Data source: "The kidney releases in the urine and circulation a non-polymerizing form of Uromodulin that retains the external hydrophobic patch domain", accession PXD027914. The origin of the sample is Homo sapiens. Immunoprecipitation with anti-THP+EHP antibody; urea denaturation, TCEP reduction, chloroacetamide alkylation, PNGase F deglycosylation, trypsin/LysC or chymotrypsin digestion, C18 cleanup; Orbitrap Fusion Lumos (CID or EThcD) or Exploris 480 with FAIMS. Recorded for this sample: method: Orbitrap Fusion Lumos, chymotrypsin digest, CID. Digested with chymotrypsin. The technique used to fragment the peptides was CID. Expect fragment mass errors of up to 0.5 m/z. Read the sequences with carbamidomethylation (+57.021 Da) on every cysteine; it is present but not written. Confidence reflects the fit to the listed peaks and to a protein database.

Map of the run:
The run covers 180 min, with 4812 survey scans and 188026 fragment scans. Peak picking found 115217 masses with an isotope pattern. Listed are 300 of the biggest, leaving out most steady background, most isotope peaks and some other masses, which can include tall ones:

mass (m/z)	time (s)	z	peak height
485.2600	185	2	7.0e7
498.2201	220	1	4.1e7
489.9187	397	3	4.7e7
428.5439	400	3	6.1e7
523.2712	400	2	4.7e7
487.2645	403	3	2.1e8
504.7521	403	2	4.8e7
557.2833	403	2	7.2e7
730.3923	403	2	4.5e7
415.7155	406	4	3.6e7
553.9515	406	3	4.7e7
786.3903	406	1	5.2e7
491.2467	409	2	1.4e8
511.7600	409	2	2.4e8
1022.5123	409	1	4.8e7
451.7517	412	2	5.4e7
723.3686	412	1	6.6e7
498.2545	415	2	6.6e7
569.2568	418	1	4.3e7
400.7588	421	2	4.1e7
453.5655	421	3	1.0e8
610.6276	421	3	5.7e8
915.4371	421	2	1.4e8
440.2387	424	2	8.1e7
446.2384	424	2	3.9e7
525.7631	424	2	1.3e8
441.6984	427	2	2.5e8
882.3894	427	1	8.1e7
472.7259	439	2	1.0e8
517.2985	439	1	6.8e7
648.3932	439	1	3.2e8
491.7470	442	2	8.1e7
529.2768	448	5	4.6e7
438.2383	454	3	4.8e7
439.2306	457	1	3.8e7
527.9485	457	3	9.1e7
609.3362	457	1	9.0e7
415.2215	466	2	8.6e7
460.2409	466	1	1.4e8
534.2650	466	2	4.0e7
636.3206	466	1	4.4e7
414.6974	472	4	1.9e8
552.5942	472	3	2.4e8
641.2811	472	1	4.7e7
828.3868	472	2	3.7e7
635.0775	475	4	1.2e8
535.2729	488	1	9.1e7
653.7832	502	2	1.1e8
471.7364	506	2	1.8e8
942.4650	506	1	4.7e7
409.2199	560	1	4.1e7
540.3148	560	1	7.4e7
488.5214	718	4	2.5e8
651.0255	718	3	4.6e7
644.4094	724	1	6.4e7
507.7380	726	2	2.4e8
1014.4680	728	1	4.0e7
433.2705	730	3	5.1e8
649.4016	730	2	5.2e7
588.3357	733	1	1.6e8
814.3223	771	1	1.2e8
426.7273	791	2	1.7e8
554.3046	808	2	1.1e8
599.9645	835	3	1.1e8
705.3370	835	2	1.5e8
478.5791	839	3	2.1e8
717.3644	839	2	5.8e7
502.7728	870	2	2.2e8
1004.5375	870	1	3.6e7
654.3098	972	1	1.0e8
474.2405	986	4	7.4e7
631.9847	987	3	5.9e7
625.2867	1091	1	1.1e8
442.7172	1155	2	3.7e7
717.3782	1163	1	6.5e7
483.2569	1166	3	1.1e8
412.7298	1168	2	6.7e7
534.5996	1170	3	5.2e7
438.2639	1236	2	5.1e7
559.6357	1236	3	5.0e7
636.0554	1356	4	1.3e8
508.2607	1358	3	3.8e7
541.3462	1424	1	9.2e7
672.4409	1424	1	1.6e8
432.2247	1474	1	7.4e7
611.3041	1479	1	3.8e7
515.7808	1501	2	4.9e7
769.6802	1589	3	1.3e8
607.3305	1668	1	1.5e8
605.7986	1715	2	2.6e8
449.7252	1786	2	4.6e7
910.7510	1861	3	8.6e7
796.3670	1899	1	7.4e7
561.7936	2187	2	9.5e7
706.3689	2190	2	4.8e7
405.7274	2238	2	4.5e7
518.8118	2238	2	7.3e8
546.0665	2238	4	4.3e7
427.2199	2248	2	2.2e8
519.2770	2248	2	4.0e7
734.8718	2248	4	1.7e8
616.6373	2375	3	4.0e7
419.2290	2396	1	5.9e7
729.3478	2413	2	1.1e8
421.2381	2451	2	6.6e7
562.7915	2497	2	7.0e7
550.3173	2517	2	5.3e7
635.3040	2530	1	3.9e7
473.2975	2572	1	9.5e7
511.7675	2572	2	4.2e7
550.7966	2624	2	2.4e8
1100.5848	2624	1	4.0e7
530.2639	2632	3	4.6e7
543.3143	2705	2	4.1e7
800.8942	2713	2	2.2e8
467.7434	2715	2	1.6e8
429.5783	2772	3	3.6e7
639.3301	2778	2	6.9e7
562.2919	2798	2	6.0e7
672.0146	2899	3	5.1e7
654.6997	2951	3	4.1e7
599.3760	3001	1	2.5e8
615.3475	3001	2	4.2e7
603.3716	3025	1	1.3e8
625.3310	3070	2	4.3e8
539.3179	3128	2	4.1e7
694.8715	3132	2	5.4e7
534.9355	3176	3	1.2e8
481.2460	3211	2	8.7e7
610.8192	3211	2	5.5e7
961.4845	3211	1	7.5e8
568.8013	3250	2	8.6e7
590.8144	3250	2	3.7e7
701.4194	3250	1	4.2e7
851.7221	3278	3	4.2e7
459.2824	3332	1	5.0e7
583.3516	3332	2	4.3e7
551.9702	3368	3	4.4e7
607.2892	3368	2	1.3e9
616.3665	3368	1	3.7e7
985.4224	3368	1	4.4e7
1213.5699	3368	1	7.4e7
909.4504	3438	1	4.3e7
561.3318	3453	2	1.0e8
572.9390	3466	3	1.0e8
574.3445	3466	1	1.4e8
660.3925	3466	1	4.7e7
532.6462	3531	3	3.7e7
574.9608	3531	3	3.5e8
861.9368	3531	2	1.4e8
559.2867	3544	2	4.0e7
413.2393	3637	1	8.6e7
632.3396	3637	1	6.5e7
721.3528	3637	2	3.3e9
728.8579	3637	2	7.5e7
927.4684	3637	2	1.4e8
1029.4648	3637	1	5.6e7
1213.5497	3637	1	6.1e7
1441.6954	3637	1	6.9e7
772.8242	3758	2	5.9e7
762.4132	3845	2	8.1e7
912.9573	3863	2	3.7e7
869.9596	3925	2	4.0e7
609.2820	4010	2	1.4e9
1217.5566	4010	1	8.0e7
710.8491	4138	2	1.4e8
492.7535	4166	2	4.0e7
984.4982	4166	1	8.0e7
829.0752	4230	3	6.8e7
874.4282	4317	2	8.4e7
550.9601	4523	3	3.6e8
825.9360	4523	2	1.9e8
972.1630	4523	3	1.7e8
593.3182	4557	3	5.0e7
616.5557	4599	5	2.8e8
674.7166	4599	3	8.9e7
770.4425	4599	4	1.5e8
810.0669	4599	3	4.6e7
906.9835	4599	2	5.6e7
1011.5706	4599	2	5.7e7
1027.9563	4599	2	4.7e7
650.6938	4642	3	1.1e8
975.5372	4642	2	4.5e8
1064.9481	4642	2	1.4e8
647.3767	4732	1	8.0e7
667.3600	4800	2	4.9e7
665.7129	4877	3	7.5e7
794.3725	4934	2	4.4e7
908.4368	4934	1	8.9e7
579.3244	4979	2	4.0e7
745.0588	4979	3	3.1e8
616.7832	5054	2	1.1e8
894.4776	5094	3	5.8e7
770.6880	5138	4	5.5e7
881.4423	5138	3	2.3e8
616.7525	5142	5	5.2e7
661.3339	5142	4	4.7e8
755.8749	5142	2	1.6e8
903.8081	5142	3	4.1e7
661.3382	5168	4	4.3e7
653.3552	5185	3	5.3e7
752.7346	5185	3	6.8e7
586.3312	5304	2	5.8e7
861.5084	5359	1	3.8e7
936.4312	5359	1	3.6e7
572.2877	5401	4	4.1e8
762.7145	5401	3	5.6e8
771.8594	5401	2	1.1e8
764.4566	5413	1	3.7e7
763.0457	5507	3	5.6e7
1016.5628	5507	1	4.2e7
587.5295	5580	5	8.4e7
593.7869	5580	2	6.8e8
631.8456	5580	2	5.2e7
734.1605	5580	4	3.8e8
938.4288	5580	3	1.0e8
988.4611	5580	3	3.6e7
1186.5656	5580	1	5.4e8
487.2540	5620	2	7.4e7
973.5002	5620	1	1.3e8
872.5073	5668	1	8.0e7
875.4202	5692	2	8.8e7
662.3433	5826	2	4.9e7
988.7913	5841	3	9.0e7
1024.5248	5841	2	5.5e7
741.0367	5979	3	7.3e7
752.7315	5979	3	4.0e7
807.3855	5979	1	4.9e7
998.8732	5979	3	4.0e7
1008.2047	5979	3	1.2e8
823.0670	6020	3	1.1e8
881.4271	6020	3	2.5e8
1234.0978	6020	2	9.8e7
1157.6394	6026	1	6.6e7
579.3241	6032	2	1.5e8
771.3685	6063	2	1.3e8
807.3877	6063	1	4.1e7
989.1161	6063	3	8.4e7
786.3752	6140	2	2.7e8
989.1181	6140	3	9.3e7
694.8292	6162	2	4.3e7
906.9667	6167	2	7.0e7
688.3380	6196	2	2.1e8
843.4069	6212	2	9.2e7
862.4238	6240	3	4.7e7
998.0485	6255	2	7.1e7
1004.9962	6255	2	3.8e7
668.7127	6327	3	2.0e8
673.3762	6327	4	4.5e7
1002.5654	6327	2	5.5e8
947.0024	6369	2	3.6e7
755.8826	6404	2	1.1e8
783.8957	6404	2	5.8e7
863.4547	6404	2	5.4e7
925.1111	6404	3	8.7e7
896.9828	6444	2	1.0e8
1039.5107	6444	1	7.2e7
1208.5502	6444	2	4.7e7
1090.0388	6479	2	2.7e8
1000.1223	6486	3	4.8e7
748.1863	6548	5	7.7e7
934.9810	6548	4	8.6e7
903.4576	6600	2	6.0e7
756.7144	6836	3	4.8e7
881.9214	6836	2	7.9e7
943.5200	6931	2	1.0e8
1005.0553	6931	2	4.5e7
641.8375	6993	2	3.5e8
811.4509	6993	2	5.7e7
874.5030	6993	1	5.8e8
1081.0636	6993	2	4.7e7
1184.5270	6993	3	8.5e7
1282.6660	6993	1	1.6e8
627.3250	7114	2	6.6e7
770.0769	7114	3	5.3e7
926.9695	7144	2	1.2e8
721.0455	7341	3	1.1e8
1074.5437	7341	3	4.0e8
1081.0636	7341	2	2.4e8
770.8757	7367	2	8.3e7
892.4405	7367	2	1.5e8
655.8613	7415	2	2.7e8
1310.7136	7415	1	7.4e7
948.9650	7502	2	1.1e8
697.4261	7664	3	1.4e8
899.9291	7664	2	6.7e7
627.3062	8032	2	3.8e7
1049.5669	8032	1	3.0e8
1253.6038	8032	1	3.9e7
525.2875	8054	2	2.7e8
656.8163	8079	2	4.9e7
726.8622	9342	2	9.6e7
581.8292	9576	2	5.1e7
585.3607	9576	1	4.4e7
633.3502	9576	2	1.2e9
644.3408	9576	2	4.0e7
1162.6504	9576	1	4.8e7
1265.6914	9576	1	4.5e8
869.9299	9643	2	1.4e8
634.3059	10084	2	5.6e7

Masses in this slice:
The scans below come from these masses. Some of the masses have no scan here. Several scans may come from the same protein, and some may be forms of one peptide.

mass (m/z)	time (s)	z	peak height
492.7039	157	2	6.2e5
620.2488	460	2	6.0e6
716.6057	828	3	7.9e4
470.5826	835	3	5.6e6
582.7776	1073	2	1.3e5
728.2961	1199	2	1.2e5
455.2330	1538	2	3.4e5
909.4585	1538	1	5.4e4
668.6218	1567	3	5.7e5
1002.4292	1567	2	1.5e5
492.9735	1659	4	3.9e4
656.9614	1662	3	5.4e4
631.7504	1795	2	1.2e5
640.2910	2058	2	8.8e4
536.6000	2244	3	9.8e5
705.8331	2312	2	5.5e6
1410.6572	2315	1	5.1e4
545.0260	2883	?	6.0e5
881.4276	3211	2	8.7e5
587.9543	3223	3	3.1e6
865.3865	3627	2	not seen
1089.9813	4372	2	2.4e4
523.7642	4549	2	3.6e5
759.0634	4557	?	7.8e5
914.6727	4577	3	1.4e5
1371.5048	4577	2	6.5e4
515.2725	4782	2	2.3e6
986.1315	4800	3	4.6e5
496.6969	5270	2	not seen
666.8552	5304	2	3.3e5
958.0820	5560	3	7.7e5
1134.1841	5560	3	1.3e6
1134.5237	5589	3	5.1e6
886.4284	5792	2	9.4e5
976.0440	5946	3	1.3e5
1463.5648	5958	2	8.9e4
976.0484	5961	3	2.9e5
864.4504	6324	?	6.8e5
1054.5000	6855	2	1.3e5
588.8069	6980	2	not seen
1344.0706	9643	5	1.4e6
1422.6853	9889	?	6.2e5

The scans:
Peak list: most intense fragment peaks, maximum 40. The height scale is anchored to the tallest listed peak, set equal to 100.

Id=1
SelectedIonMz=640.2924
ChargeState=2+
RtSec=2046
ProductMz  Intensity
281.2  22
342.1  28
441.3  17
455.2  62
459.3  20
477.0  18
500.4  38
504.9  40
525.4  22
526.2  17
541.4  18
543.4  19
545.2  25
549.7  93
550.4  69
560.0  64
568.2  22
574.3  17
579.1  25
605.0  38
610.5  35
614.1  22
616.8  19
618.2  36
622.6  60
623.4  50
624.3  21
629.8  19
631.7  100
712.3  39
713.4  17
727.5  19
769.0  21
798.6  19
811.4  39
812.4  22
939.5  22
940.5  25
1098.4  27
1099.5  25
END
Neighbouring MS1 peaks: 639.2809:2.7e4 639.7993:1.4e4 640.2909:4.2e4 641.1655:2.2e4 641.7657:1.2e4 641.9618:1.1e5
What each peak is: 281.2 (y2 +VY) | 712.3 (y5 +RDC) | 811.4 (y6 +V) | 939.5 (y8 +GA) | 568.2 (b6) | 500.4 (b9++ +RDC) | 1098.4 (b10 +V) | 549.7 (b10++) | 525.4 (y9-H2O++) | 631.7 (prec-H2O++) | 713.4 (y5 isotope) | 812.4 (y6 isotope)
Top hit: DPQGAVRDCVY (prob. 99%)

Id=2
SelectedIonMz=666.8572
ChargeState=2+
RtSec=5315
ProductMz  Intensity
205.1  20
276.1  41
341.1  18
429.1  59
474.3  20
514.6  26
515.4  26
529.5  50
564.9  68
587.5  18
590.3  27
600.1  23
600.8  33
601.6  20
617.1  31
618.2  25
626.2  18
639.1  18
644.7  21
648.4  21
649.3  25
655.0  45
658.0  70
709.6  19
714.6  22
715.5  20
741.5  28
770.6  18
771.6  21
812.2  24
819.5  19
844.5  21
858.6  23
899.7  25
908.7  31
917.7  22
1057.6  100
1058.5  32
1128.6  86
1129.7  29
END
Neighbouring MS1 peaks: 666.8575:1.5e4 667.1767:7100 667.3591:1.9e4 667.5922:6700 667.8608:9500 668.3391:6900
What each peak is: 205.1 (y1 +W) | 474.3 (b4) | 587.5 (b5 +L) | 844.5 (b7 +QE) | 1057.6 (b9 +NV) | 529.5 (b9++) | 1128.6 (b10 +A) | 564.9 (b10++) | 276.1 (y2 or a2) | 658.0 (prec-H2O++) | 1058.5 (b9 isotope) | 1129.7 (b10 isotope)
Top hit: RFAVLQENVAW (prob. 99%)

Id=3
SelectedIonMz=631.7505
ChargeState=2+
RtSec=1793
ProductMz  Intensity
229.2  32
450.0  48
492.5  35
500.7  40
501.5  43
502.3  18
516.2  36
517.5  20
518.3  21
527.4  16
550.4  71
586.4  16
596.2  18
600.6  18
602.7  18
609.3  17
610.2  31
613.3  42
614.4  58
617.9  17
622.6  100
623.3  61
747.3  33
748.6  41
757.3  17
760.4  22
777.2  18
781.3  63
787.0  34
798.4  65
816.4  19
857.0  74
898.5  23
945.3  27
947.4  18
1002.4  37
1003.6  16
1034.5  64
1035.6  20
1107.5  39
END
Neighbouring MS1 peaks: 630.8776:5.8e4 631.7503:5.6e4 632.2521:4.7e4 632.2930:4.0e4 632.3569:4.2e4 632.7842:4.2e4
What each peak is: 516.2 (y4) | 945.3 (y8) | 1002.4 (y9 +G) | 550.4 (y10++ +P) | 747.3 (b7) | 947.4 (b9 +SL) | 1107.5 (b10 +C) | 816.4 (b8-H2O) | 622.6 (prec-H2O++)
Top hit: YPGPGCDSLCH (prob. 99%)

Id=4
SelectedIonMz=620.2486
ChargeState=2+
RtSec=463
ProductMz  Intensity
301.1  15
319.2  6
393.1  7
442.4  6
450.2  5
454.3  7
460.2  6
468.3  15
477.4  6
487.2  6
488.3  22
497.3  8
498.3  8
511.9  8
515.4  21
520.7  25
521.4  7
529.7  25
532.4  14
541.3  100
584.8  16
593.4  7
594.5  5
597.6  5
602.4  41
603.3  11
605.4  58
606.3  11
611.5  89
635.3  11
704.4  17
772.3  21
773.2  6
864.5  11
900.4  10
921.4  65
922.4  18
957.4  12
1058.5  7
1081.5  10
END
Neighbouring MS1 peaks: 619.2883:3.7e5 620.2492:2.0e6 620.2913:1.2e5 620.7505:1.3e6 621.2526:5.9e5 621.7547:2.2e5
What each peak is: 468.3 (y4) | 605.4 (y5 +H) | 704.4 (y6 +V) | 864.5 (y7 +C) | 921.4 (y8 +G) | 1081.5 (y9 +C) | 541.3 (y9++) | 584.8 (y10++ +S) | 319.2 (b3 +ASC) | 635.3 (b6 +GCV) | 772.3 (b7 +H) | 900.4 (b8 +Q) | 957.4 (b9 +G) | 1058.5 (b10 +T) | 450.2 (y4-H2O) | 532.4 (y9-H2O++) | 301.1 (b3-H2O) | 611.5 (prec-H2O++) | 606.3 (y5 isotope) | 773.2 (b7 isotope) | 922.4 (y8 isotope)
Top hit: ASCGCVHQGTY (prob. 99%)

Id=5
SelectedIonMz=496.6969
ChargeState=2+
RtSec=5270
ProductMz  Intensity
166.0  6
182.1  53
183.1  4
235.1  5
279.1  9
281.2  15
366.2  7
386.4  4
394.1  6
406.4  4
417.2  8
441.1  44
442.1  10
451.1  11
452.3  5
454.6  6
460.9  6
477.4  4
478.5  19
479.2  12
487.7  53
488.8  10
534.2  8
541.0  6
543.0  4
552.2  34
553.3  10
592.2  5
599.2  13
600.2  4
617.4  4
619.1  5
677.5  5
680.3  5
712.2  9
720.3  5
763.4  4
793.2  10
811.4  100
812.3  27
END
What each peak is: 182.1 (y1 +Y) | 281.2 (y2 +V) | 441.1 (y3 +C) | 599.2 (y5 +GT) | 394.1 (b3 +DFM) | 451.1 (b4 +G) | 552.2 (b5 +T) | 712.2 (b6 +C) | 811.4 (b7 +V) | 534.2 (b5-H2O) | 793.2 (b7-H2O) | 235.1 (a2) | 366.2 (a3) | 487.7 (prec-H2O++) | 442.1 (y3 isotope) | 553.3 (b5 isotope) | 600.2 (y5 isotope) | 812.3 (b7 isotope)
Top hit: DFMGTCVY (prob. 99%)

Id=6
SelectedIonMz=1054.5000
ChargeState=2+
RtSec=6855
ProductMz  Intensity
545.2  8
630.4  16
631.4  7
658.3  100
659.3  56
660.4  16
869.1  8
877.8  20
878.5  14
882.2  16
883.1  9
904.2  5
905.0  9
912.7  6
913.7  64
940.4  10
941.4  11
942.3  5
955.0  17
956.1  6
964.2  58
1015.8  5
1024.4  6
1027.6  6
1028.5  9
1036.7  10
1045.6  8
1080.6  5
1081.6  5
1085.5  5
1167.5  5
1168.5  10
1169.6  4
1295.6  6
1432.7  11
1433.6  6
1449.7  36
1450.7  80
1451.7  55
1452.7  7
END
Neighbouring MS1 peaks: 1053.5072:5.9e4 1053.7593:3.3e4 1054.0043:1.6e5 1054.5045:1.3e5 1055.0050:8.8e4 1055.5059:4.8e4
What each peak is: 1080.6 (y10) | 1167.5 (y11 +S) | 1450.7 (y14 +PGQ(deam)) | 545.2 (b4) | 658.3 (b5 +L) | 941.4 (b8 +PGQ(deam)) | 1028.5 (b9 +S) | 1085.5 (b10 +G) | 1295.6 (b12 +PL) | 913.7 (b17++) | 964.2 (b18++ +T) | 1432.7 (y14-H2O) | 869.1 (b16-H2O++) | 955.0 (b18-H2O++) | 630.4 (a5) | 1045.6 (prec-H2O++) | 659.3 (b5 isotope) | 942.3 (b8 isotope) | 1451.7 (y14 isotope)
Top hit: DRCLLPGQ(deam)SGPLCDALATY (prob. 80%) or other (prob. 20%)

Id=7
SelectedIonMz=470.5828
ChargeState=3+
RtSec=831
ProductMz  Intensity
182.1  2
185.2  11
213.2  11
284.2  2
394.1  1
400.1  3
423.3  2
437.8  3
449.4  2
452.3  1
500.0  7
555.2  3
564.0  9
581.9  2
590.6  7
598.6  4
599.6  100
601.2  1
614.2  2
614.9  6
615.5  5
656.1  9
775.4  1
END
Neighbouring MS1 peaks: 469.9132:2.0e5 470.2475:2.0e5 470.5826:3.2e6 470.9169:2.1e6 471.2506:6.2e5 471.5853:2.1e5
What each peak is: 500.0 (y9++) | 564.0 (y10++ +Q) | 599.6 (y11++ +A) | 400.1 (y11+++) | 656.1 (y12++ +L) | 437.8 (y12+++) | 213.2 (b2 +VL) | 185.2 (a2)
Top hit: VLAQTCGTRPGLH (prob. 99%)

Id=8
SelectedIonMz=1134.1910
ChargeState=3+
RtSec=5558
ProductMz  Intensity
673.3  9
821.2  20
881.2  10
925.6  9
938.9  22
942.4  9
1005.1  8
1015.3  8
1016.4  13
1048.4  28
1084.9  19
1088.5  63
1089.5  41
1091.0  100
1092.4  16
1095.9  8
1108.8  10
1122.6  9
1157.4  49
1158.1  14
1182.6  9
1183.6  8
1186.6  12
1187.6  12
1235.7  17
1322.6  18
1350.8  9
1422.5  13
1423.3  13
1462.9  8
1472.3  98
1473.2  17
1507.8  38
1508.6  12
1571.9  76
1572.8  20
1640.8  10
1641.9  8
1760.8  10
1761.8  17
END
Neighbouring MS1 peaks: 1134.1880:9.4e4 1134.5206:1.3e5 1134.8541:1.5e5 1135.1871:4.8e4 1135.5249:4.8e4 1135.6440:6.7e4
What each peak is: 1640.8 (y15) | 821.2 (y15++) | 1108.8 (y21++) | 1157.4 (y22++ +P) | 1571.9 (y28++) | 1048.4 (y28+++) | 1088.5 (b9) | 1760.8 (b16) | 881.2 (b16++) | 1015.3 (b19++ +PGD) | 1095.9 (b20++ +C) | 1322.6 (b24++) | 1422.5 (b26++ +SL) | 1462.9 (b27-H2O++) | 1089.5 (b9 isotope) | 1641.9 (y15 isotope)
Top hit: GNSWQEETRPGCGATEPGDCPKLDSLVAQQL (prob. 90%)

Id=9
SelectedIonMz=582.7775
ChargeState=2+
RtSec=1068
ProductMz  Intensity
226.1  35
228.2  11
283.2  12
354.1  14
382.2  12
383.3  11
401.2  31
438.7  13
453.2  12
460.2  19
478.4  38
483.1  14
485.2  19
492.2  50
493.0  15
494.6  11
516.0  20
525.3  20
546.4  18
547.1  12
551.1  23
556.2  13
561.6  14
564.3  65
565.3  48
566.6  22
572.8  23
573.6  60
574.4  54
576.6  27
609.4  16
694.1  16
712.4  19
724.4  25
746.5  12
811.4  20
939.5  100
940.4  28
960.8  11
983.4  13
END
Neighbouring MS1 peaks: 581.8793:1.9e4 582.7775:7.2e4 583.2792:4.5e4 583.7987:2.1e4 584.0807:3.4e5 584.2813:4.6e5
Relative to scan 1, this peptide measures about 115.03 Da lighter. Shared peaks include that scan's y5, y6 and y8. Moved by the same mass, divided by the ion's charge: that scan's b6 to 453.2 (b5 here), b10 to 983.4 (b9 here), b10++ to 492.2 (b9++ here).
What each peak is: 556.2 (y4) | 712.4 (y5 +R) | 811.4 (y6 +V) | 939.5 (y8 +GA) | 226.1 (b2 +PQ) | 283.2 (b3 +G) | 354.1 (b4 +A) | 453.2 (b5 +V) | 609.4 (b6 +R) | 724.4 (b7 +D) | 983.4 (b9 +CV) | 492.2 (b9++) | 573.6 (prec-H2O++) | 940.4 (y8 isotope)
Top hit: PQGAVRDCVY (prob. 99%)

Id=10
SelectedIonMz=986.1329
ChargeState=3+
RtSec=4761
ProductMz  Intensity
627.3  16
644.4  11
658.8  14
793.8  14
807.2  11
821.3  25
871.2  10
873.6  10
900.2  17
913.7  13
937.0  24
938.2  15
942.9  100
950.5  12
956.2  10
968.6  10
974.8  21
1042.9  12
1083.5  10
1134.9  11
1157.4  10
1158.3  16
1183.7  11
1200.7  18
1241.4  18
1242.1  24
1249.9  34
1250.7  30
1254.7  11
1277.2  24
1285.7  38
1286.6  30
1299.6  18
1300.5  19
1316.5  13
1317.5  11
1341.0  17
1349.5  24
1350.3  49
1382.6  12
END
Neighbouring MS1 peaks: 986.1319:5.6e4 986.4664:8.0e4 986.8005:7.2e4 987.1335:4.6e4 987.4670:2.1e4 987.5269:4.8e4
Relative to scan 8, this peptide measures about 444.17 Da lighter. Recurring here: that scan's y15++ and y22++. Shifted by that mass, divided by the ion's charge: scan 8's b9 to 644.4 (b5 here), b16 to 1316.5 (b12 here), b16++ to 658.8 (b12++ here), y28++ to 1350.3 (y25++ here).
What each peak is: 821.3 (y15++) | 1157.4 (y22++) | 1285.7 (y24++ +TR) | 1350.3 (y25++ +E) | 644.4 (b5) | 1316.5 (b12) | 658.8 (b12++) | 1042.9 (b19++) | 1249.9 (b23++) | 1349.5 (b25++ +AQ) | 968.6 (y9-H2O) | 627.3 (b5-NH3) | 873.6 (y8 or b16++) | 1317.5 (b12 isotope)
Top hit: QEETRPGCGATEPGDCPKLDSLVAQQL (prob. 90%)

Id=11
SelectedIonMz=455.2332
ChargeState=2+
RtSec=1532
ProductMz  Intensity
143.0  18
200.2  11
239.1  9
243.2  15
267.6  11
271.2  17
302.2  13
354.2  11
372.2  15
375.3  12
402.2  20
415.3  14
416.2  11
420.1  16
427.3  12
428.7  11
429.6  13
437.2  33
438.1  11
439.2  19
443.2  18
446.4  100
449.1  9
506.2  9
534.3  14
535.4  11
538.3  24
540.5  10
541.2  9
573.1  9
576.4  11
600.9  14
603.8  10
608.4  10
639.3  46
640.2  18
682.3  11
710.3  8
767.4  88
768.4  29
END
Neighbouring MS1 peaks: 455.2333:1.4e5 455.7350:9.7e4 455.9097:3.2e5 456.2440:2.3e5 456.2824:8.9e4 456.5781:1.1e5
What each peak is: 302.2 (y2 +PW) | 439.2 (y3 +H) | 538.3 (y4 +V) | 639.3 (y5 +T) | 710.3 (y6 +A) | 767.4 (y7 +G) | 143.0 (b2 +AA) | 200.2 (b3 +G) | 271.2 (b4 +A) | 372.2 (b5 +T) | 608.4 (b7 +VH) | 354.2 (b5-H2O) | 243.2 (a4) | 446.4 (prec-H2O++) | 640.2 (y5 isotope) | 768.4 (y7 isotope)
Top hit: AAGATVHPW (prob. 99%)

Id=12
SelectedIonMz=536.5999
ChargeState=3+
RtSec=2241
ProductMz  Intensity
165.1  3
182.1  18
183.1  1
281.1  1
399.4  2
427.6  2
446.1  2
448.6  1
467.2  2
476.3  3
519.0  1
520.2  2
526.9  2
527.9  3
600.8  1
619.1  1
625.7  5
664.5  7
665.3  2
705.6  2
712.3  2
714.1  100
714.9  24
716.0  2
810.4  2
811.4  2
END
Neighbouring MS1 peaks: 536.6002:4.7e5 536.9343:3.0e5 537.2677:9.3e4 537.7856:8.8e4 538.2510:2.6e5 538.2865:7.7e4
What each peak is: 182.1 (y1 +Y) | 664.5 (b12++) | 714.1 (b13++ +V) | 476.3 (b13+++)
Top hit: SKLDPQGAVRDCVY (prob. 90%)

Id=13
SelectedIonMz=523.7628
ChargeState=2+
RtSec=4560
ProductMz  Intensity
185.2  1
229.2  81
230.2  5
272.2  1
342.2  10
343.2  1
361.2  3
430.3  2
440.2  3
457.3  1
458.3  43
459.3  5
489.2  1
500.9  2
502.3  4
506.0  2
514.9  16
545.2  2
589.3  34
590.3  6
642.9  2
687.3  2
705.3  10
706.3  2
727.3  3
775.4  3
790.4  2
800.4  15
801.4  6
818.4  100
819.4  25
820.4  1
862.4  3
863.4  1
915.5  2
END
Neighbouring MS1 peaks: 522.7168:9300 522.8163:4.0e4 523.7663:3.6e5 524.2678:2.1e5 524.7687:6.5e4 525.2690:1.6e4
What each peak is: 229.2 (y2 +PL) | 342.2 (y3 +L) | 502.3 (y4 +C) | 589.3 (y5 +S) | 775.4 (y7 +GE) | 862.4 (y8 +S) | 185.2 (b2 +AL) | 272.2 (b3 +S) | 458.3 (b5 +GE) | 545.2 (b6 +S) | 705.3 (b7 +C) | 818.4 (b8 +L) | 915.5 (b9 +P) | 440.2 (b5-H2O) | 687.3 (b7-H2O) | 800.4 (b8-H2O) | 514.9 (prec-H2O++) | 459.3 (b5 isotope) | 590.3 (y5 isotope) | 706.3 (b7 isotope) | 819.4 (b8 isotope) | 863.4 (y8 isotope)
Top hit: ALSGESCLPL (prob. 99%)

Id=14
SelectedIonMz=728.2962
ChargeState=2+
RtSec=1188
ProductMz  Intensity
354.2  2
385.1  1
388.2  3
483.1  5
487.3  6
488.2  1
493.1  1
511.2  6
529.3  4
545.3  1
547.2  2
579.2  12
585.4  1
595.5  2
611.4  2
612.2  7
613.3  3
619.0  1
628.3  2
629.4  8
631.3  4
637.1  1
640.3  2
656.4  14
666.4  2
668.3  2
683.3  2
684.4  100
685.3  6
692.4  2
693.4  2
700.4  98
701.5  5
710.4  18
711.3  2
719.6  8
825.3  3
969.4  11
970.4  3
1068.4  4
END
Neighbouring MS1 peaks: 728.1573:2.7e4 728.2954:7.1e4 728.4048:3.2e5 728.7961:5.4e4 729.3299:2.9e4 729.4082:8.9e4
What each peak is: 825.3 (y8) | 969.4 (y10 +GS) | 1068.4 (y11 +V) | 388.2 (b4) | 487.3 (b5 +V) | 631.3 (b7 +GS) | 700.4 (b8-H2O) | 488.2 (b5 isotope) | 701.5 (b8-H2O isotope) | 970.4 (y10 isotope)
Top hit: GCVAVGSSTCQASGD (prob. 80%) or other (prob. 20%)

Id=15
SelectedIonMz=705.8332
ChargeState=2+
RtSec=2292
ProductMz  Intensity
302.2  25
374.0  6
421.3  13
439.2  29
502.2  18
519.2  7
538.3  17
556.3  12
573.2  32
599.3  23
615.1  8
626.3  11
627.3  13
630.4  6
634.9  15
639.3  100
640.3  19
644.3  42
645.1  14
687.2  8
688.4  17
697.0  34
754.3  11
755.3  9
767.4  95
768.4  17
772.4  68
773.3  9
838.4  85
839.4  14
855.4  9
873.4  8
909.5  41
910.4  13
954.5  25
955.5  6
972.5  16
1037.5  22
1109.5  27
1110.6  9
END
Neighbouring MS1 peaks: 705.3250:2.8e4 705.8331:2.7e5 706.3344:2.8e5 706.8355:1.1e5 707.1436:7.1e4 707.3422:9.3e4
Compared with scan 11, the neutral mass is about 501.20 Da heavier. Recurring here: that scan's y2, y3, y4, y5 and y7. Moved by the same mass: that scan's b2 to 644.3 (b7 here), b4 to 772.4 (b9 here), b5 to 873.4 (b10 here), b7 to 1109.5 (b12 here).
What each peak is: 302.2 (y2 +PW) | 439.2 (y3 +H) | 538.3 (y4 +V) | 639.3 (y5 +T) | 767.4 (y7 +GA) | 838.4 (y8 +A) | 909.5 (y9 +A) | 1037.5 (y10 +Q) | 519.2 (y10++) | 599.3 (y11++ +C) | 634.9 (y12++ +A) | 502.2 (b5) | 573.2 (b6 +A) | 644.3 (b7 +A) | 772.4 (b9 +GA) | 873.4 (b10 +T) | 972.5 (b11 +V) | 1109.5 (b12 +H) | 421.3 (y3-H2O) | 556.3 (b6-NH3) | 626.3 (b7-H2O) | 627.3 (b7-NH3) | 754.3 (b9-H2O) | 855.4 (b10-H2O) | 954.5 (b11-H2O) | 697.0 (prec-H2O++) | 640.3 (y5 isotope) | 768.4 (y7 isotope) | 773.3 (b9 isotope) | 839.4 (y8 isotope) | 910.4 (y9 isotope) | 1110.6 (b12 isotope)
Top hit: AAACQAAGATVHPW (prob. 99%)

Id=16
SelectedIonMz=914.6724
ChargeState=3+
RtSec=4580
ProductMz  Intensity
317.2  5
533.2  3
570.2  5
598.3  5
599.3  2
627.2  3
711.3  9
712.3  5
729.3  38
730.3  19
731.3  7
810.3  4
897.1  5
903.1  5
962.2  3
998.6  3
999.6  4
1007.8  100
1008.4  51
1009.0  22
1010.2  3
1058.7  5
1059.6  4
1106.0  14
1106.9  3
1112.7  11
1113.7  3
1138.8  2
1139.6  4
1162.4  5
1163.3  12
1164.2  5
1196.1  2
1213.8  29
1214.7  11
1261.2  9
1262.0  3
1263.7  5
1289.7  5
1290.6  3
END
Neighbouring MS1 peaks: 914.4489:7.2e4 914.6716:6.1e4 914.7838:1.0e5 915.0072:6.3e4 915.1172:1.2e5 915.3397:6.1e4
What each peak is: 627.2 (y5) | 1007.8 (y18++) | 533.2 (b5) | 729.3 (b7 +PV) | 1008.4 (b19++) | 1058.7 (b20++ +V) | 1196.1 (b22++ +CD) | 711.3 (b7-H2O) | 1139.6 (b12-H2O) | 570.2 (b12-H2O++) | 712.3 (b7-H2O isotope) | 730.3 (b7 isotope)
Top hit: SCGDLPVPGGCGSECHEGCVCDEGF (prob. 90%)

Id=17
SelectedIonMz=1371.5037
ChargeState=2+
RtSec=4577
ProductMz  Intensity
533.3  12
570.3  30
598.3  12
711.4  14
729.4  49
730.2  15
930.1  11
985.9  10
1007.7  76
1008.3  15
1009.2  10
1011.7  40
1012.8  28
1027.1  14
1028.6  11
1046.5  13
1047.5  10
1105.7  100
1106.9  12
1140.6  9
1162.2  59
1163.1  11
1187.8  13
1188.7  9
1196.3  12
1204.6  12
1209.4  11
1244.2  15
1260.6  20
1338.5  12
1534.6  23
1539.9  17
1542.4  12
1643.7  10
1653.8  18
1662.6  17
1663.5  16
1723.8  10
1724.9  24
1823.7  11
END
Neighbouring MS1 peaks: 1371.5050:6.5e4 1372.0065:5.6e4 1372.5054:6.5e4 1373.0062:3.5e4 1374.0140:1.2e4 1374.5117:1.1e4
The same neutral mass as scan 16, in a different charge state and at about the same time. Shared peaks include that scan's b5, b7 and y18++.
What each peak is: 1209.4 (y10) | 1007.7 (y18++) | 1105.7 (y20++ +PV) | 1162.2 (y21++ +L) | 533.3 (b5) | 729.4 (b7 +PV) | 1260.6 (b23++) | 711.4 (b7-H2O) | 730.2 (b7 isotope)
Top hit: SCGDLPVPGGCGSECHEGCVCDEGF (prob. 90%)

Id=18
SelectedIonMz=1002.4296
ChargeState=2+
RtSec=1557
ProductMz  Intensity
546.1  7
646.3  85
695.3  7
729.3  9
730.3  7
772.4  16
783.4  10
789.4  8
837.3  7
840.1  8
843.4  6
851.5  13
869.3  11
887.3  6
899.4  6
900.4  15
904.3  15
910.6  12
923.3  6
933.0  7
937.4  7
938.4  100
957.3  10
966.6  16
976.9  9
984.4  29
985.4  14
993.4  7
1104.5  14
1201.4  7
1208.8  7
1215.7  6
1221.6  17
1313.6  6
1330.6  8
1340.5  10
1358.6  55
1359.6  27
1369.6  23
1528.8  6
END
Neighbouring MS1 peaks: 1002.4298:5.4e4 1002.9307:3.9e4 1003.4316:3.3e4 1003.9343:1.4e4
Against scan 4, the neutral mass is about 764.36 Da heavier. Recurring here: scan 4's b7, b8 and b9. Moved by the same mass, divided by the ion's charge: scan 4's y5 to 1369.6 (y12 here), y9++ to 923.3 (y16++ here).
What each peak is: 646.3 (y6) | 783.4 (y7 +H) | 1104.5 (y10 +GTY) | 1369.6 (y12 +HQ) | 843.4 (y15++ +GCV) | 923.3 (y16++ +C) | 772.4 (b7) | 900.4 (b8 +Q) | 957.3 (b9 +G) | 1221.6 (b11 +TY) | 1358.6 (b12 +H) | 869.3 (b16++) | 1215.7 (y11-NH3) | 1340.5 (b12-H2O) | 1330.6 (a12) | 993.4 (prec-H2O++) | 1359.6 (b12 isotope)
Top hit: ASCGCVHQGTYHPPGQTF (prob. 99%)

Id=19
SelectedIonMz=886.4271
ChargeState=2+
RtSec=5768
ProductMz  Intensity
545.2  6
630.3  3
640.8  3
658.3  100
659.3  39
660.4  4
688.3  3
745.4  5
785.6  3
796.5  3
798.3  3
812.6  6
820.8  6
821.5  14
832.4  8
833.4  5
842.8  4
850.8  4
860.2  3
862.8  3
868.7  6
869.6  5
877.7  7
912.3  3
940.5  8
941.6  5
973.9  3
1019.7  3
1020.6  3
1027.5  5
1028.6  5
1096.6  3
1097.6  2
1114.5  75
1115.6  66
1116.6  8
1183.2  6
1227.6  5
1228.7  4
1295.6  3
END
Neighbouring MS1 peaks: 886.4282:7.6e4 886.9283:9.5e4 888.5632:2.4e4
What each peak is: 688.3 (y6) | 745.4 (y7 +G) | 832.4 (y8 +S) | 1114.5 (y11 +PGQ) | 1227.6 (y12 +L) | 545.2 (b4) | 658.3 (b5 +L) | 940.5 (b8 +PGQ) | 1027.5 (b9 +S) | 1096.6 (y11-H2O) | 630.3 (a5) | 659.3 (b5 isotope) | 833.4 (y8 isotope) | 941.6 (b8 isotope) | 1115.6 (y11 isotope) | 1228.7 (y12 isotope)
Top hit: DRCLLPGQSGPLCDAL (prob. 99%)

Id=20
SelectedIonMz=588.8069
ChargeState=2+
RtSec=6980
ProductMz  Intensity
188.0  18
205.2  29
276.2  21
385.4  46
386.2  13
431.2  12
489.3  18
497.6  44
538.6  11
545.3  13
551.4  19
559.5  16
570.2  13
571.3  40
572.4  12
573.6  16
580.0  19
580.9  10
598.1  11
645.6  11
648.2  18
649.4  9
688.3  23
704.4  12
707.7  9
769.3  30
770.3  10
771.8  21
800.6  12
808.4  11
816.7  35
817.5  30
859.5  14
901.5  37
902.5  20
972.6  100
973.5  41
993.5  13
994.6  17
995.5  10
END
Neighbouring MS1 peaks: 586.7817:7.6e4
Compared with scan 2, this peptide measures about 156.10 Da lighter. The peaks in common include that scan's y1. Shifted by that mass: that scan's b5 to 431.2 (b4 here), b7 to 688.3 (b6 here), b9 to 901.5 (b8 here), b10 to 972.6 (b9 here).
What each peak is: 205.2 (y1 +W) | 276.2 (y2 +A) | 489.3 (y4 +NV) | 859.5 (y7 +LQE) | 431.2 (b4) | 688.3 (b6 +QE) | 901.5 (b8 +NV) | 972.6 (b9 +A) | 580.0 (prec-H2O++) | 902.5 (b8 isotope) | 973.5 (b9 isotope)
Top hit: FAVLQENVAW (prob. 99%)

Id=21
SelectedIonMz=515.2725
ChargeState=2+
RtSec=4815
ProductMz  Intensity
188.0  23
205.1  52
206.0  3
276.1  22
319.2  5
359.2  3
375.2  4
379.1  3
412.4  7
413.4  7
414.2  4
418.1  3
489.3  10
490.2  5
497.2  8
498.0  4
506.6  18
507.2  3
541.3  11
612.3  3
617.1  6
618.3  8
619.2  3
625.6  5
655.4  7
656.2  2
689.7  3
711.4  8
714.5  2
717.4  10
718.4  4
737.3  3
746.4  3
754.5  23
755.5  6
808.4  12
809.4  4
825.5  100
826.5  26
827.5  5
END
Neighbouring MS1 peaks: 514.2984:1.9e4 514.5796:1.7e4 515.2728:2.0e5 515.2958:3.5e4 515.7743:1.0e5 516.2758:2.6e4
Relative to scan 20, the neutral mass is about 147.07 Da lighter. The peaks in common include that scan's y1, y2 and y4. Moved by the same mass: that scan's b6 to 541.3 (b5 here), b8 to 754.5 (b7 here), b9 to 825.5 (b8 here).
What each peak is: 205.1 (y1 +W) | 276.1 (y2 +A) | 375.2 (y3 +V) | 489.3 (y4 +N) | 618.3 (y5 +E) | 746.4 (y6 +Q) | 412.4 (b4) | 541.3 (b5 +E) | 655.4 (b6 +N) | 754.5 (b7 +V) | 825.5 (b8 +A) | 188.0 (y1-NH3) | 737.3 (b7-NH3) | 808.4 (b8-NH3) | 506.6 (prec-H2O++) | 619.2 (y5 isotope) | 656.2 (b6 isotope) | 755.5 (b7 isotope) | 809.4 (b8-NH3 isotope) | 826.5 (b8 isotope)
Top hit: AVLQENVAW (prob. 99%)

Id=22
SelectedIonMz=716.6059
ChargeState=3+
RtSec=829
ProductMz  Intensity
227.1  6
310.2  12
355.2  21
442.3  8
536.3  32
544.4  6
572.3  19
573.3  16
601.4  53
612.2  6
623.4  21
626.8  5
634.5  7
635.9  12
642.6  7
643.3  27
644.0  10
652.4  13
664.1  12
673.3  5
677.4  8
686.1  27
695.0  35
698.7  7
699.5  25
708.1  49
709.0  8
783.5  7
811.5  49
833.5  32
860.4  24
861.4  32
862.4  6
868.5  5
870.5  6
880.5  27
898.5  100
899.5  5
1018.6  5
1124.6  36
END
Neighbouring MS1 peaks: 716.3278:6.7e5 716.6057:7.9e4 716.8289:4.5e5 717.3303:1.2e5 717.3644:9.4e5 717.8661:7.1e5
What each peak is: 310.2 (y3 +GPH) | 860.4 (y8) | 635.9 (b11-H2O++)
Top hit: CHCQEGGLVSCESSSCGPH (prob. 55%) or other (prob. 45%)

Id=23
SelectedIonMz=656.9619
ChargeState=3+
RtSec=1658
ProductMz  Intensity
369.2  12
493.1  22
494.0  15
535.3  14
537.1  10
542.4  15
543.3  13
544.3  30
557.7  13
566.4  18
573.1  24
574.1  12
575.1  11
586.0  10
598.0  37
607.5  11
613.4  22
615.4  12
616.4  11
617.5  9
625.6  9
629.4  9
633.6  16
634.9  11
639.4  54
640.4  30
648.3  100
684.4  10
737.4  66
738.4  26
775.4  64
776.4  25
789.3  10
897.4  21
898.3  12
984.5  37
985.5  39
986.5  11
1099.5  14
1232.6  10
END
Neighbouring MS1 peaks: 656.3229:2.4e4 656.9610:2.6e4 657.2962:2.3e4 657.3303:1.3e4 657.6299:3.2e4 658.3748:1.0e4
What each peak is: 737.4 (y6) | 369.2 (y6++) | 897.4 (y7 +C) | 984.5 (y8 +S) | 598.0 (y10++ +PL) | 615.4 (b5) | 775.4 (b6 +C) | 985.5 (b8 +PL) | 537.1 (b9++ +S) | 1232.6 (b10 +C) | 493.1 (y8++ or b8++) | 738.4 (y6 isotope) | 776.4 (b6 isotope) | 898.3 (y7 isotope) | 986.5 (b8 isotope)
Top hit: RSEELCPLSCPPHSHY (prob. 90%)

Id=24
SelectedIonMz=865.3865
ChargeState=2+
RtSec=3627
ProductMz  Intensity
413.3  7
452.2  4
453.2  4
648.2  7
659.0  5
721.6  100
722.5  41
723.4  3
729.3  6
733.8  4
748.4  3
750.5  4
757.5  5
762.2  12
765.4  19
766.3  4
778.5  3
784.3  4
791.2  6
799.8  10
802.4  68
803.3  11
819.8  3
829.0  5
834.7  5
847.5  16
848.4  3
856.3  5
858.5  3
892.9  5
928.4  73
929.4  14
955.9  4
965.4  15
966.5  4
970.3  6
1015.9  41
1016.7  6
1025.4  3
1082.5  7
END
What each peak is: 648.2 (y6) | 802.4 (y8 +PG) | 965.4 (y9 +Y) | 765.4 (b7) | 928.4 (b8 +Y) | 1025.4 (b9 +P) | 1082.5 (b10 +G) | 799.8 (b15++) | 784.3 (y8-H2O) | 748.4 (b7-NH3) | 766.3 (b7 isotope) | 803.3 (y8 isotope) | 929.4 (b8 isotope) | 966.5 (y9 isotope)
Top hit: HPPGQTFYPGPGCDSL (prob. 90%)

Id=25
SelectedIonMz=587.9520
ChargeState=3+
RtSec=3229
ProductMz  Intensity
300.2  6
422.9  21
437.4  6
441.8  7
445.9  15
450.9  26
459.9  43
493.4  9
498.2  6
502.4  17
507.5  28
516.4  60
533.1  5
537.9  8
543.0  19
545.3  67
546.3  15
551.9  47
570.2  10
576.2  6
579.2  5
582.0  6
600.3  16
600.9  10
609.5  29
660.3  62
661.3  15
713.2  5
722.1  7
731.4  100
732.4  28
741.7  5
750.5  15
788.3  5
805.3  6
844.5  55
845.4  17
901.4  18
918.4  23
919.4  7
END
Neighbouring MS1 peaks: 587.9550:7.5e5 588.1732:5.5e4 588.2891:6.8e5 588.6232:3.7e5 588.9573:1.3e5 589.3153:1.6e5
What each peak is: 545.3 (y5) | 660.3 (y6 +D) | 731.4 (y7 +A) | 844.5 (y8 +L) | 422.9 (y8++) | 805.3 (b7) | 918.4 (b8 +I) | 459.9 (b8++) | 516.4 (b9++ +L) | 551.9 (b10++ +A) | 609.5 (b11++ +D) | 722.1 (b13++ +PK) | 750.5 (b14++ +G) | 570.2 (b5-H2O) | 788.3 (b7-NH3) | 901.4 (b8-NH3) | 450.9 (b8-H2O++) | 600.3 (b11-H2O++) | 582.0 (prec-H2O+++) | 546.3 (y5 isotope) | 661.3 (y6 isotope) | 732.4 (y7 isotope) | 845.4 (y8 isotope) | 919.4 (b8 isotope)
Top hit: QSKN(deam)ECGILADPKGPF (prob. 80%) or Q(deam)SKNECGILADPKGPF (prob. 15%)
The doubt is over which residue is modified.

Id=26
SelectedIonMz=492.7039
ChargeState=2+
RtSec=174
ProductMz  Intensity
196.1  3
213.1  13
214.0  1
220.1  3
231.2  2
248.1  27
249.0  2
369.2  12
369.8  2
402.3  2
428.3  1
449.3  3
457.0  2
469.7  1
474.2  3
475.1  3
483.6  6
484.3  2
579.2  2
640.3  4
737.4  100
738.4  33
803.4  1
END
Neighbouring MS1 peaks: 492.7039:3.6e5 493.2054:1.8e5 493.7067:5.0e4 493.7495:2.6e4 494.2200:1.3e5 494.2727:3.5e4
Relative to scan 23, this peptide measures about 984.47 Da lighter. Shared peaks include that scan's y6 and y6++. Shifted by that mass: scan 23's b10 to 248.1 (b2 here).
What each peak is: 640.3 (y5) | 737.4 (y6 +P) | 369.2 (y6++) | 449.3 (y7++ +C) | 248.1 (b2 +SC) | 579.2 (b5 +PPH) | 803.4 (b7 +SH) | 402.3 (b7++) | 220.1 (a2) | 483.6 (prec-H2O++) | 738.4 (y6 isotope)
Top hit: SCPPHSHY (prob. 99%)

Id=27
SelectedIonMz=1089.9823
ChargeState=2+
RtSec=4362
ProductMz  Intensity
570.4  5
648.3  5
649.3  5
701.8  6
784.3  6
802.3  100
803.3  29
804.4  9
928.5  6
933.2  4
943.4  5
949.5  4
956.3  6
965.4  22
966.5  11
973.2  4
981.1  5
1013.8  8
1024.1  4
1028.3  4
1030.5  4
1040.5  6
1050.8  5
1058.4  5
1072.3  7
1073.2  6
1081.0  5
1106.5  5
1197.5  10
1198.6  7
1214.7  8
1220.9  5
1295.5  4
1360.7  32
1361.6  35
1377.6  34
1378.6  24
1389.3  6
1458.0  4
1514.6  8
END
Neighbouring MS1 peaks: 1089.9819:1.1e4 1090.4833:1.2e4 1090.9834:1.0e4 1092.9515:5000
Against scan 24, the neutral mass is about 449.19 Da heavier. The peaks in common include that scan's y6, y8 and y9. Shifted by that mass: scan 24's b7 to 1214.7 (b11 here), b8 to 1377.6 (b12 here).
What each peak is: 648.3 (y6) | 802.3 (y8 +PG) | 965.4 (y9 +Y) | 1214.7 (b11) | 1377.6 (b12 +Y) | 784.3 (y8-H2O) | 949.5 (b9-NH3) | 1197.5 (b11-NH3) | 1360.7 (b12-NH3) | 1514.6 (b14-NH3) | 1081.0 (prec-H2O++) | 803.3 (y8 isotope) | 1198.6 (b11-NH3 isotope) | 1378.6 (b12 isotope)
Top hit: QGTYHPPGQTFYPGPGCDSL (prob. 90%)

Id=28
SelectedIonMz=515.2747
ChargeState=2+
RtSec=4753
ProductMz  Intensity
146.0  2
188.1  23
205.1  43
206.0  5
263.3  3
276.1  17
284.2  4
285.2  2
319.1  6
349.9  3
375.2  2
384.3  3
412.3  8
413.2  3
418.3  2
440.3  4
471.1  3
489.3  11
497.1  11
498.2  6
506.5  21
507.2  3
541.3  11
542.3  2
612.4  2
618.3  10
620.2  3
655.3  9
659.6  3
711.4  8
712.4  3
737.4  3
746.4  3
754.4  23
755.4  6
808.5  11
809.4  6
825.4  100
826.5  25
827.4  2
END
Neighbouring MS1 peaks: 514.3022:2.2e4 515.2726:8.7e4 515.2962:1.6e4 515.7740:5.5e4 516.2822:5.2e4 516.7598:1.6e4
Same precursor as scan 21. Shared peaks include scan 21's b7, b8, y1, y2, y3, y4, y5 and y6.
What each peak is: 205.1 (y1 +W) | 276.1 (y2 +A) | 375.2 (y3 +V) | 489.3 (y4 +N) | 618.3 (y5 +E) | 746.4 (y6 +Q) | 284.2 (b3 +AVL) | 412.3 (b4 +Q) | 541.3 (b5 +E) | 655.3 (b6 +N) | 754.4 (b7 +V) | 825.4 (b8 +A) | 188.1 (y1-NH3) | 737.4 (b7-NH3) | 808.5 (b8-NH3) | 384.3 (a4) | 506.5 (prec-H2O++) | 542.3 (b5 isotope) | 755.4 (b7 isotope) | 809.4 (b8-NH3 isotope) | 826.5 (b8 isotope)
Top hit: AVLQENVAW (prob. 99%)

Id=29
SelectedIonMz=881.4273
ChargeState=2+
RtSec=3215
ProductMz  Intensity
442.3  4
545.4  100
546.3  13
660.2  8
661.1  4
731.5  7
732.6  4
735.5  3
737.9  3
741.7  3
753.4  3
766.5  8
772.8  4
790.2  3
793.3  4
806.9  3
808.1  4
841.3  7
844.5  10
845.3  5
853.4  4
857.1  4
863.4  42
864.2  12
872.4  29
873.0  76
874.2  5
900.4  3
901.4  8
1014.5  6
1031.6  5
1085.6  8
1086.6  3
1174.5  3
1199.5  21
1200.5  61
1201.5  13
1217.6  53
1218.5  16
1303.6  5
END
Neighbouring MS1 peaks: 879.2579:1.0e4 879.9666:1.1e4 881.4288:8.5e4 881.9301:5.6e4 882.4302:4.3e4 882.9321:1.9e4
What each peak is: 545.4 (y5) | 731.5 (y7 +AD) | 844.5 (y8 +L) | 1174.5 (y11 +CGI) | 1303.6 (y12 +E) | 1031.6 (b9) | 1217.6 (b11 +AD) | 442.3 (b4-NH3) | 900.4 (b8-H2O) | 901.4 (b8-NH3) | 1085.6 (b10-NH3) | 1199.5 (b11-H2O) | 1200.5 (b11-NH3) | 872.4 (prec-H2O++) | 546.3 (y5 isotope) | 732.6 (y7 isotope) | 845.3 (y8 isotope) | 1086.6 (b10-NH3 isotope) | 1201.5 (b11-NH3 isotope) | 1218.5 (b11 isotope)
Top hit: QSKN(deam)ECGILADPKGPF (prob. 85%) or other (prob. 15%)

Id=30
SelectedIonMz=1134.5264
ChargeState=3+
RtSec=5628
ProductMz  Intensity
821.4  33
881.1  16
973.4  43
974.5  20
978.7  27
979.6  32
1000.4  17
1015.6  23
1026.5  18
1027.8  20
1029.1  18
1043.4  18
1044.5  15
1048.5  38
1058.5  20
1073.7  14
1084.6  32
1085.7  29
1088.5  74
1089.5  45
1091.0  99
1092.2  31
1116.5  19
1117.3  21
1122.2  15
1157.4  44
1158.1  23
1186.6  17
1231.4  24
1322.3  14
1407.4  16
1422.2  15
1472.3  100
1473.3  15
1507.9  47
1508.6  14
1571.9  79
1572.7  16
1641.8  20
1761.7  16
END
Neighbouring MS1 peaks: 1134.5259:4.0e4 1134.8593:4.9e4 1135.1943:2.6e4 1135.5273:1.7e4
What each peak is: 821.4 (y15++) | 1000.4 (y19++) | 1157.4 (y22++ +PGC) | 1571.9 (y28++) | 1048.5 (y28+++) | 1088.5 (b9) | 881.1 (b16++) | 1015.6 (b19++ +PGD) | 1322.3 (b24++) | 1422.2 (b26++ +SL) | 1089.5 (b9 isotope)
Top hit: GNSWQEETRPGCGATEPGDCPKLDSLVAQQL as its M+1 isotope (prob. 20%) or GN(deam)SWQEETRPGCGATEPGDCPKLDSLVAQQL (prob. 5%) or other (prob. 75%)
Either deamidation, or the instrument picked a heavier isotope.

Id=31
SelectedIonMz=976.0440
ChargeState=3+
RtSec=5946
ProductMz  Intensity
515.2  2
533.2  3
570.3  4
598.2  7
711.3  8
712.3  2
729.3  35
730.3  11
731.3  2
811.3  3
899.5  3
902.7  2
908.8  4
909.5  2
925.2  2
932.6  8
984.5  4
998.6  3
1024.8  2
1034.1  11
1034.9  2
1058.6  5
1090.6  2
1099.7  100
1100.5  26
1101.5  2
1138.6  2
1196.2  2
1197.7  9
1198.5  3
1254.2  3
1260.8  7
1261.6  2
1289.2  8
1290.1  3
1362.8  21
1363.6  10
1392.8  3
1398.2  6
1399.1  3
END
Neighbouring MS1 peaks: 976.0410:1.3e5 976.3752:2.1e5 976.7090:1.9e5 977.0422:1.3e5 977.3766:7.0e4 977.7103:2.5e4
Relative to scan 16, the neutral mass is about 184.11 Da heavier. The peaks in common include scan 16's b5, b7 and b20++. Moved by the same mass, divided by the ion's charge: scan 16's y5 to 811.3 (y7 here), y18++ to 1099.7 (y20++ here).
What each peak is: 811.3 (y7) | 1099.7 (y20++) | 1197.7 (y22++ +PV) | 1254.2 (y23++ +L) | 533.2 (b5) | 729.3 (b7 +PV) | 1058.6 (b20++) | 1138.6 (b21++ +C) | 1260.8 (b23++ +DE) | 1289.2 (b24++ +G) | 1362.8 (b25++ +F) | 1398.2 (b26++ +A) | 1090.6 (y20-H2O++) | 711.3 (b7-H2O) | 712.3 (b7-H2O isotope) | 730.3 (b7 isotope)
Top hit: SCGDLPVPGGCGSECHEGCVCDEGFAL (prob. 90%)

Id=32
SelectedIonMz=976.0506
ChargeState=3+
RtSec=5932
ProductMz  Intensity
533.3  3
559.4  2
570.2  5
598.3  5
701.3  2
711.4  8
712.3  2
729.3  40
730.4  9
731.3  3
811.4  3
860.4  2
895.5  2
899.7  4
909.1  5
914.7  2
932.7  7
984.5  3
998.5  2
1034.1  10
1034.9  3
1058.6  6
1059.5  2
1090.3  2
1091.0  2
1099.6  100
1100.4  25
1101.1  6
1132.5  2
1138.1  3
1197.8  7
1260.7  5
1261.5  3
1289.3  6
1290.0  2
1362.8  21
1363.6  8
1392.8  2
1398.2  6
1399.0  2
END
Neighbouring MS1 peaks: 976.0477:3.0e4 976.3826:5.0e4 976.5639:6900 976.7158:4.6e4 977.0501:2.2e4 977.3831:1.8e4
The same precursor as scan 31 and at about the same time. Shared peaks include that scan's b20++, b23++, b24++, b25++, b26++, y7, y20++ and y22++.
What each peak is: 811.4 (y7) | 1099.6 (y20++) | 1197.8 (y22++ +PV) | 533.3 (b5) | 729.3 (b7 +PV) | 1100.4 (b11) | 1058.6 (b20++) | 1260.7 (b23++ +CDE) | 1289.3 (b24++ +G) | 1362.8 (b25++ +F) | 1398.2 (b26++ +A) | 711.4 (b7-H2O) | 712.3 (b7-H2O isotope) | 730.4 (b7 isotope)
Top hit: SCGDLPVPGGCGSECHEGCVCDEGFAL (prob. 90%)

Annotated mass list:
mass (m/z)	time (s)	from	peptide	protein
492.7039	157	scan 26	SCPPHSHY	FCGBP
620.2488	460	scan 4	ASCGCVHQGTY	FCGBP
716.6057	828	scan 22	CHCQEGGLVSCESSSCGPH (uncertain)	FCGBP, if the peptide is right
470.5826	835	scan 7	VLAQTCGTRPGLH	FCGBP
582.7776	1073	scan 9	PQGAVRDCVY	FCGBP
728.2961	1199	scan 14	GCVAVGSSTCQASGD (uncertain)	FCGBP, if the peptide is right
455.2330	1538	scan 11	AAGATVHPW	FCGBP
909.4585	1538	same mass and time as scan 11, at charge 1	AAGATVHPW	FCGBP
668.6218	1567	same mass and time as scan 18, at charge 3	ASCGCVHQGTYHPPGQTF	FCGBP
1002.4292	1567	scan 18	ASCGCVHQGTYHPPGQTF	FCGBP
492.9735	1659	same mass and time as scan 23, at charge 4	RSEELCPLSCPPHSHY	FCGBP
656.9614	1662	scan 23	RSEELCPLSCPPHSHY	FCGBP
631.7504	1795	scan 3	YPGPGCDSLCH	FCGBP
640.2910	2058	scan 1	DPQGAVRDCVY	FCGBP
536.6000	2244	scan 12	SKLDPQGAVRDCVY	FCGBP
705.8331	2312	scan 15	AAACQAAGATVHPW	FCGBP
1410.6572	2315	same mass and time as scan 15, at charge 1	AAACQAAGATVHPW	FCGBP
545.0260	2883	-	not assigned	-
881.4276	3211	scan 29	QSKN(deam)ECGILADPKGPF	FCGBP
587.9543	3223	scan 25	QSKN(deam)ECGILADPKGPF (site uncertain)	FCGBP
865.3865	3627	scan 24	HPPGQTFYPGPGCDSL	FCGBP
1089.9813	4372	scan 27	QGTYHPPGQTFYPGPGCDSL	FCGBP
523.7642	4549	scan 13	ALSGESCLPL	FCGBP
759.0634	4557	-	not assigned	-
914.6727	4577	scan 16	SCGDLPVPGGCGSECHEGCVCDEGF	FCGBP
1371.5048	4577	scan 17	SCGDLPVPGGCGSECHEGCVCDEGF	FCGBP
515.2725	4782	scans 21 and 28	AVLQENVAW	FCGBP
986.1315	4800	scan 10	QEETRPGCGATEPGDCPKLDSLVAQQL	FCGBP
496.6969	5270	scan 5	DFMGTCVY	FCGBP
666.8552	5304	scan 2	RFAVLQENVAW	FCGBP
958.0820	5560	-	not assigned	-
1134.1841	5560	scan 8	GNSWQEETRPGCGATEPGDCPKLDSLVAQQL	FCGBP
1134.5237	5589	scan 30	GNSWQEETRPGCGATEPGDCPKLDSLVAQQL as its M+1 isotope (only a guess)	FCGBP, if the peptide is right
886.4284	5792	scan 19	DRCLLPGQSGPLCDAL	FCGBP
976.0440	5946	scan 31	SCGDLPVPGGCGSECHEGCVCDEGFAL	FCGBP
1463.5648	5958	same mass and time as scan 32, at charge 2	SCGDLPVPGGCGSECHEGCVCDEGFAL	FCGBP
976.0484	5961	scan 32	SCGDLPVPGGCGSECHEGCVCDEGFAL	FCGBP
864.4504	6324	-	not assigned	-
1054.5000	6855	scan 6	DRCLLPGQ(deam)SGPLCDALATY (uncertain)	FCGBP, if the peptide is right
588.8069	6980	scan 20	FAVLQENVAW	FCGBP
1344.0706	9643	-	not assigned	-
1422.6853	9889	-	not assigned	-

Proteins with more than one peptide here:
- Scans 1, 2, 3, 4, 5, 7, 8, 9, 10, 11, 12, 13, 15, 16, 17, 18, 19, 20, 21, 23, 24, 25, 26, 27, 28, 29, 31 and 32: 24 peptides of IgGFc-binding protein (FCGBP, Q9Y6R7). These scans cover residues 1029-1075, 1080-1109, 1113-1142, 1152-1215 and 1269-1300 of its 5405 residues. Scans 6, 14, 22 and 30 may belong here too.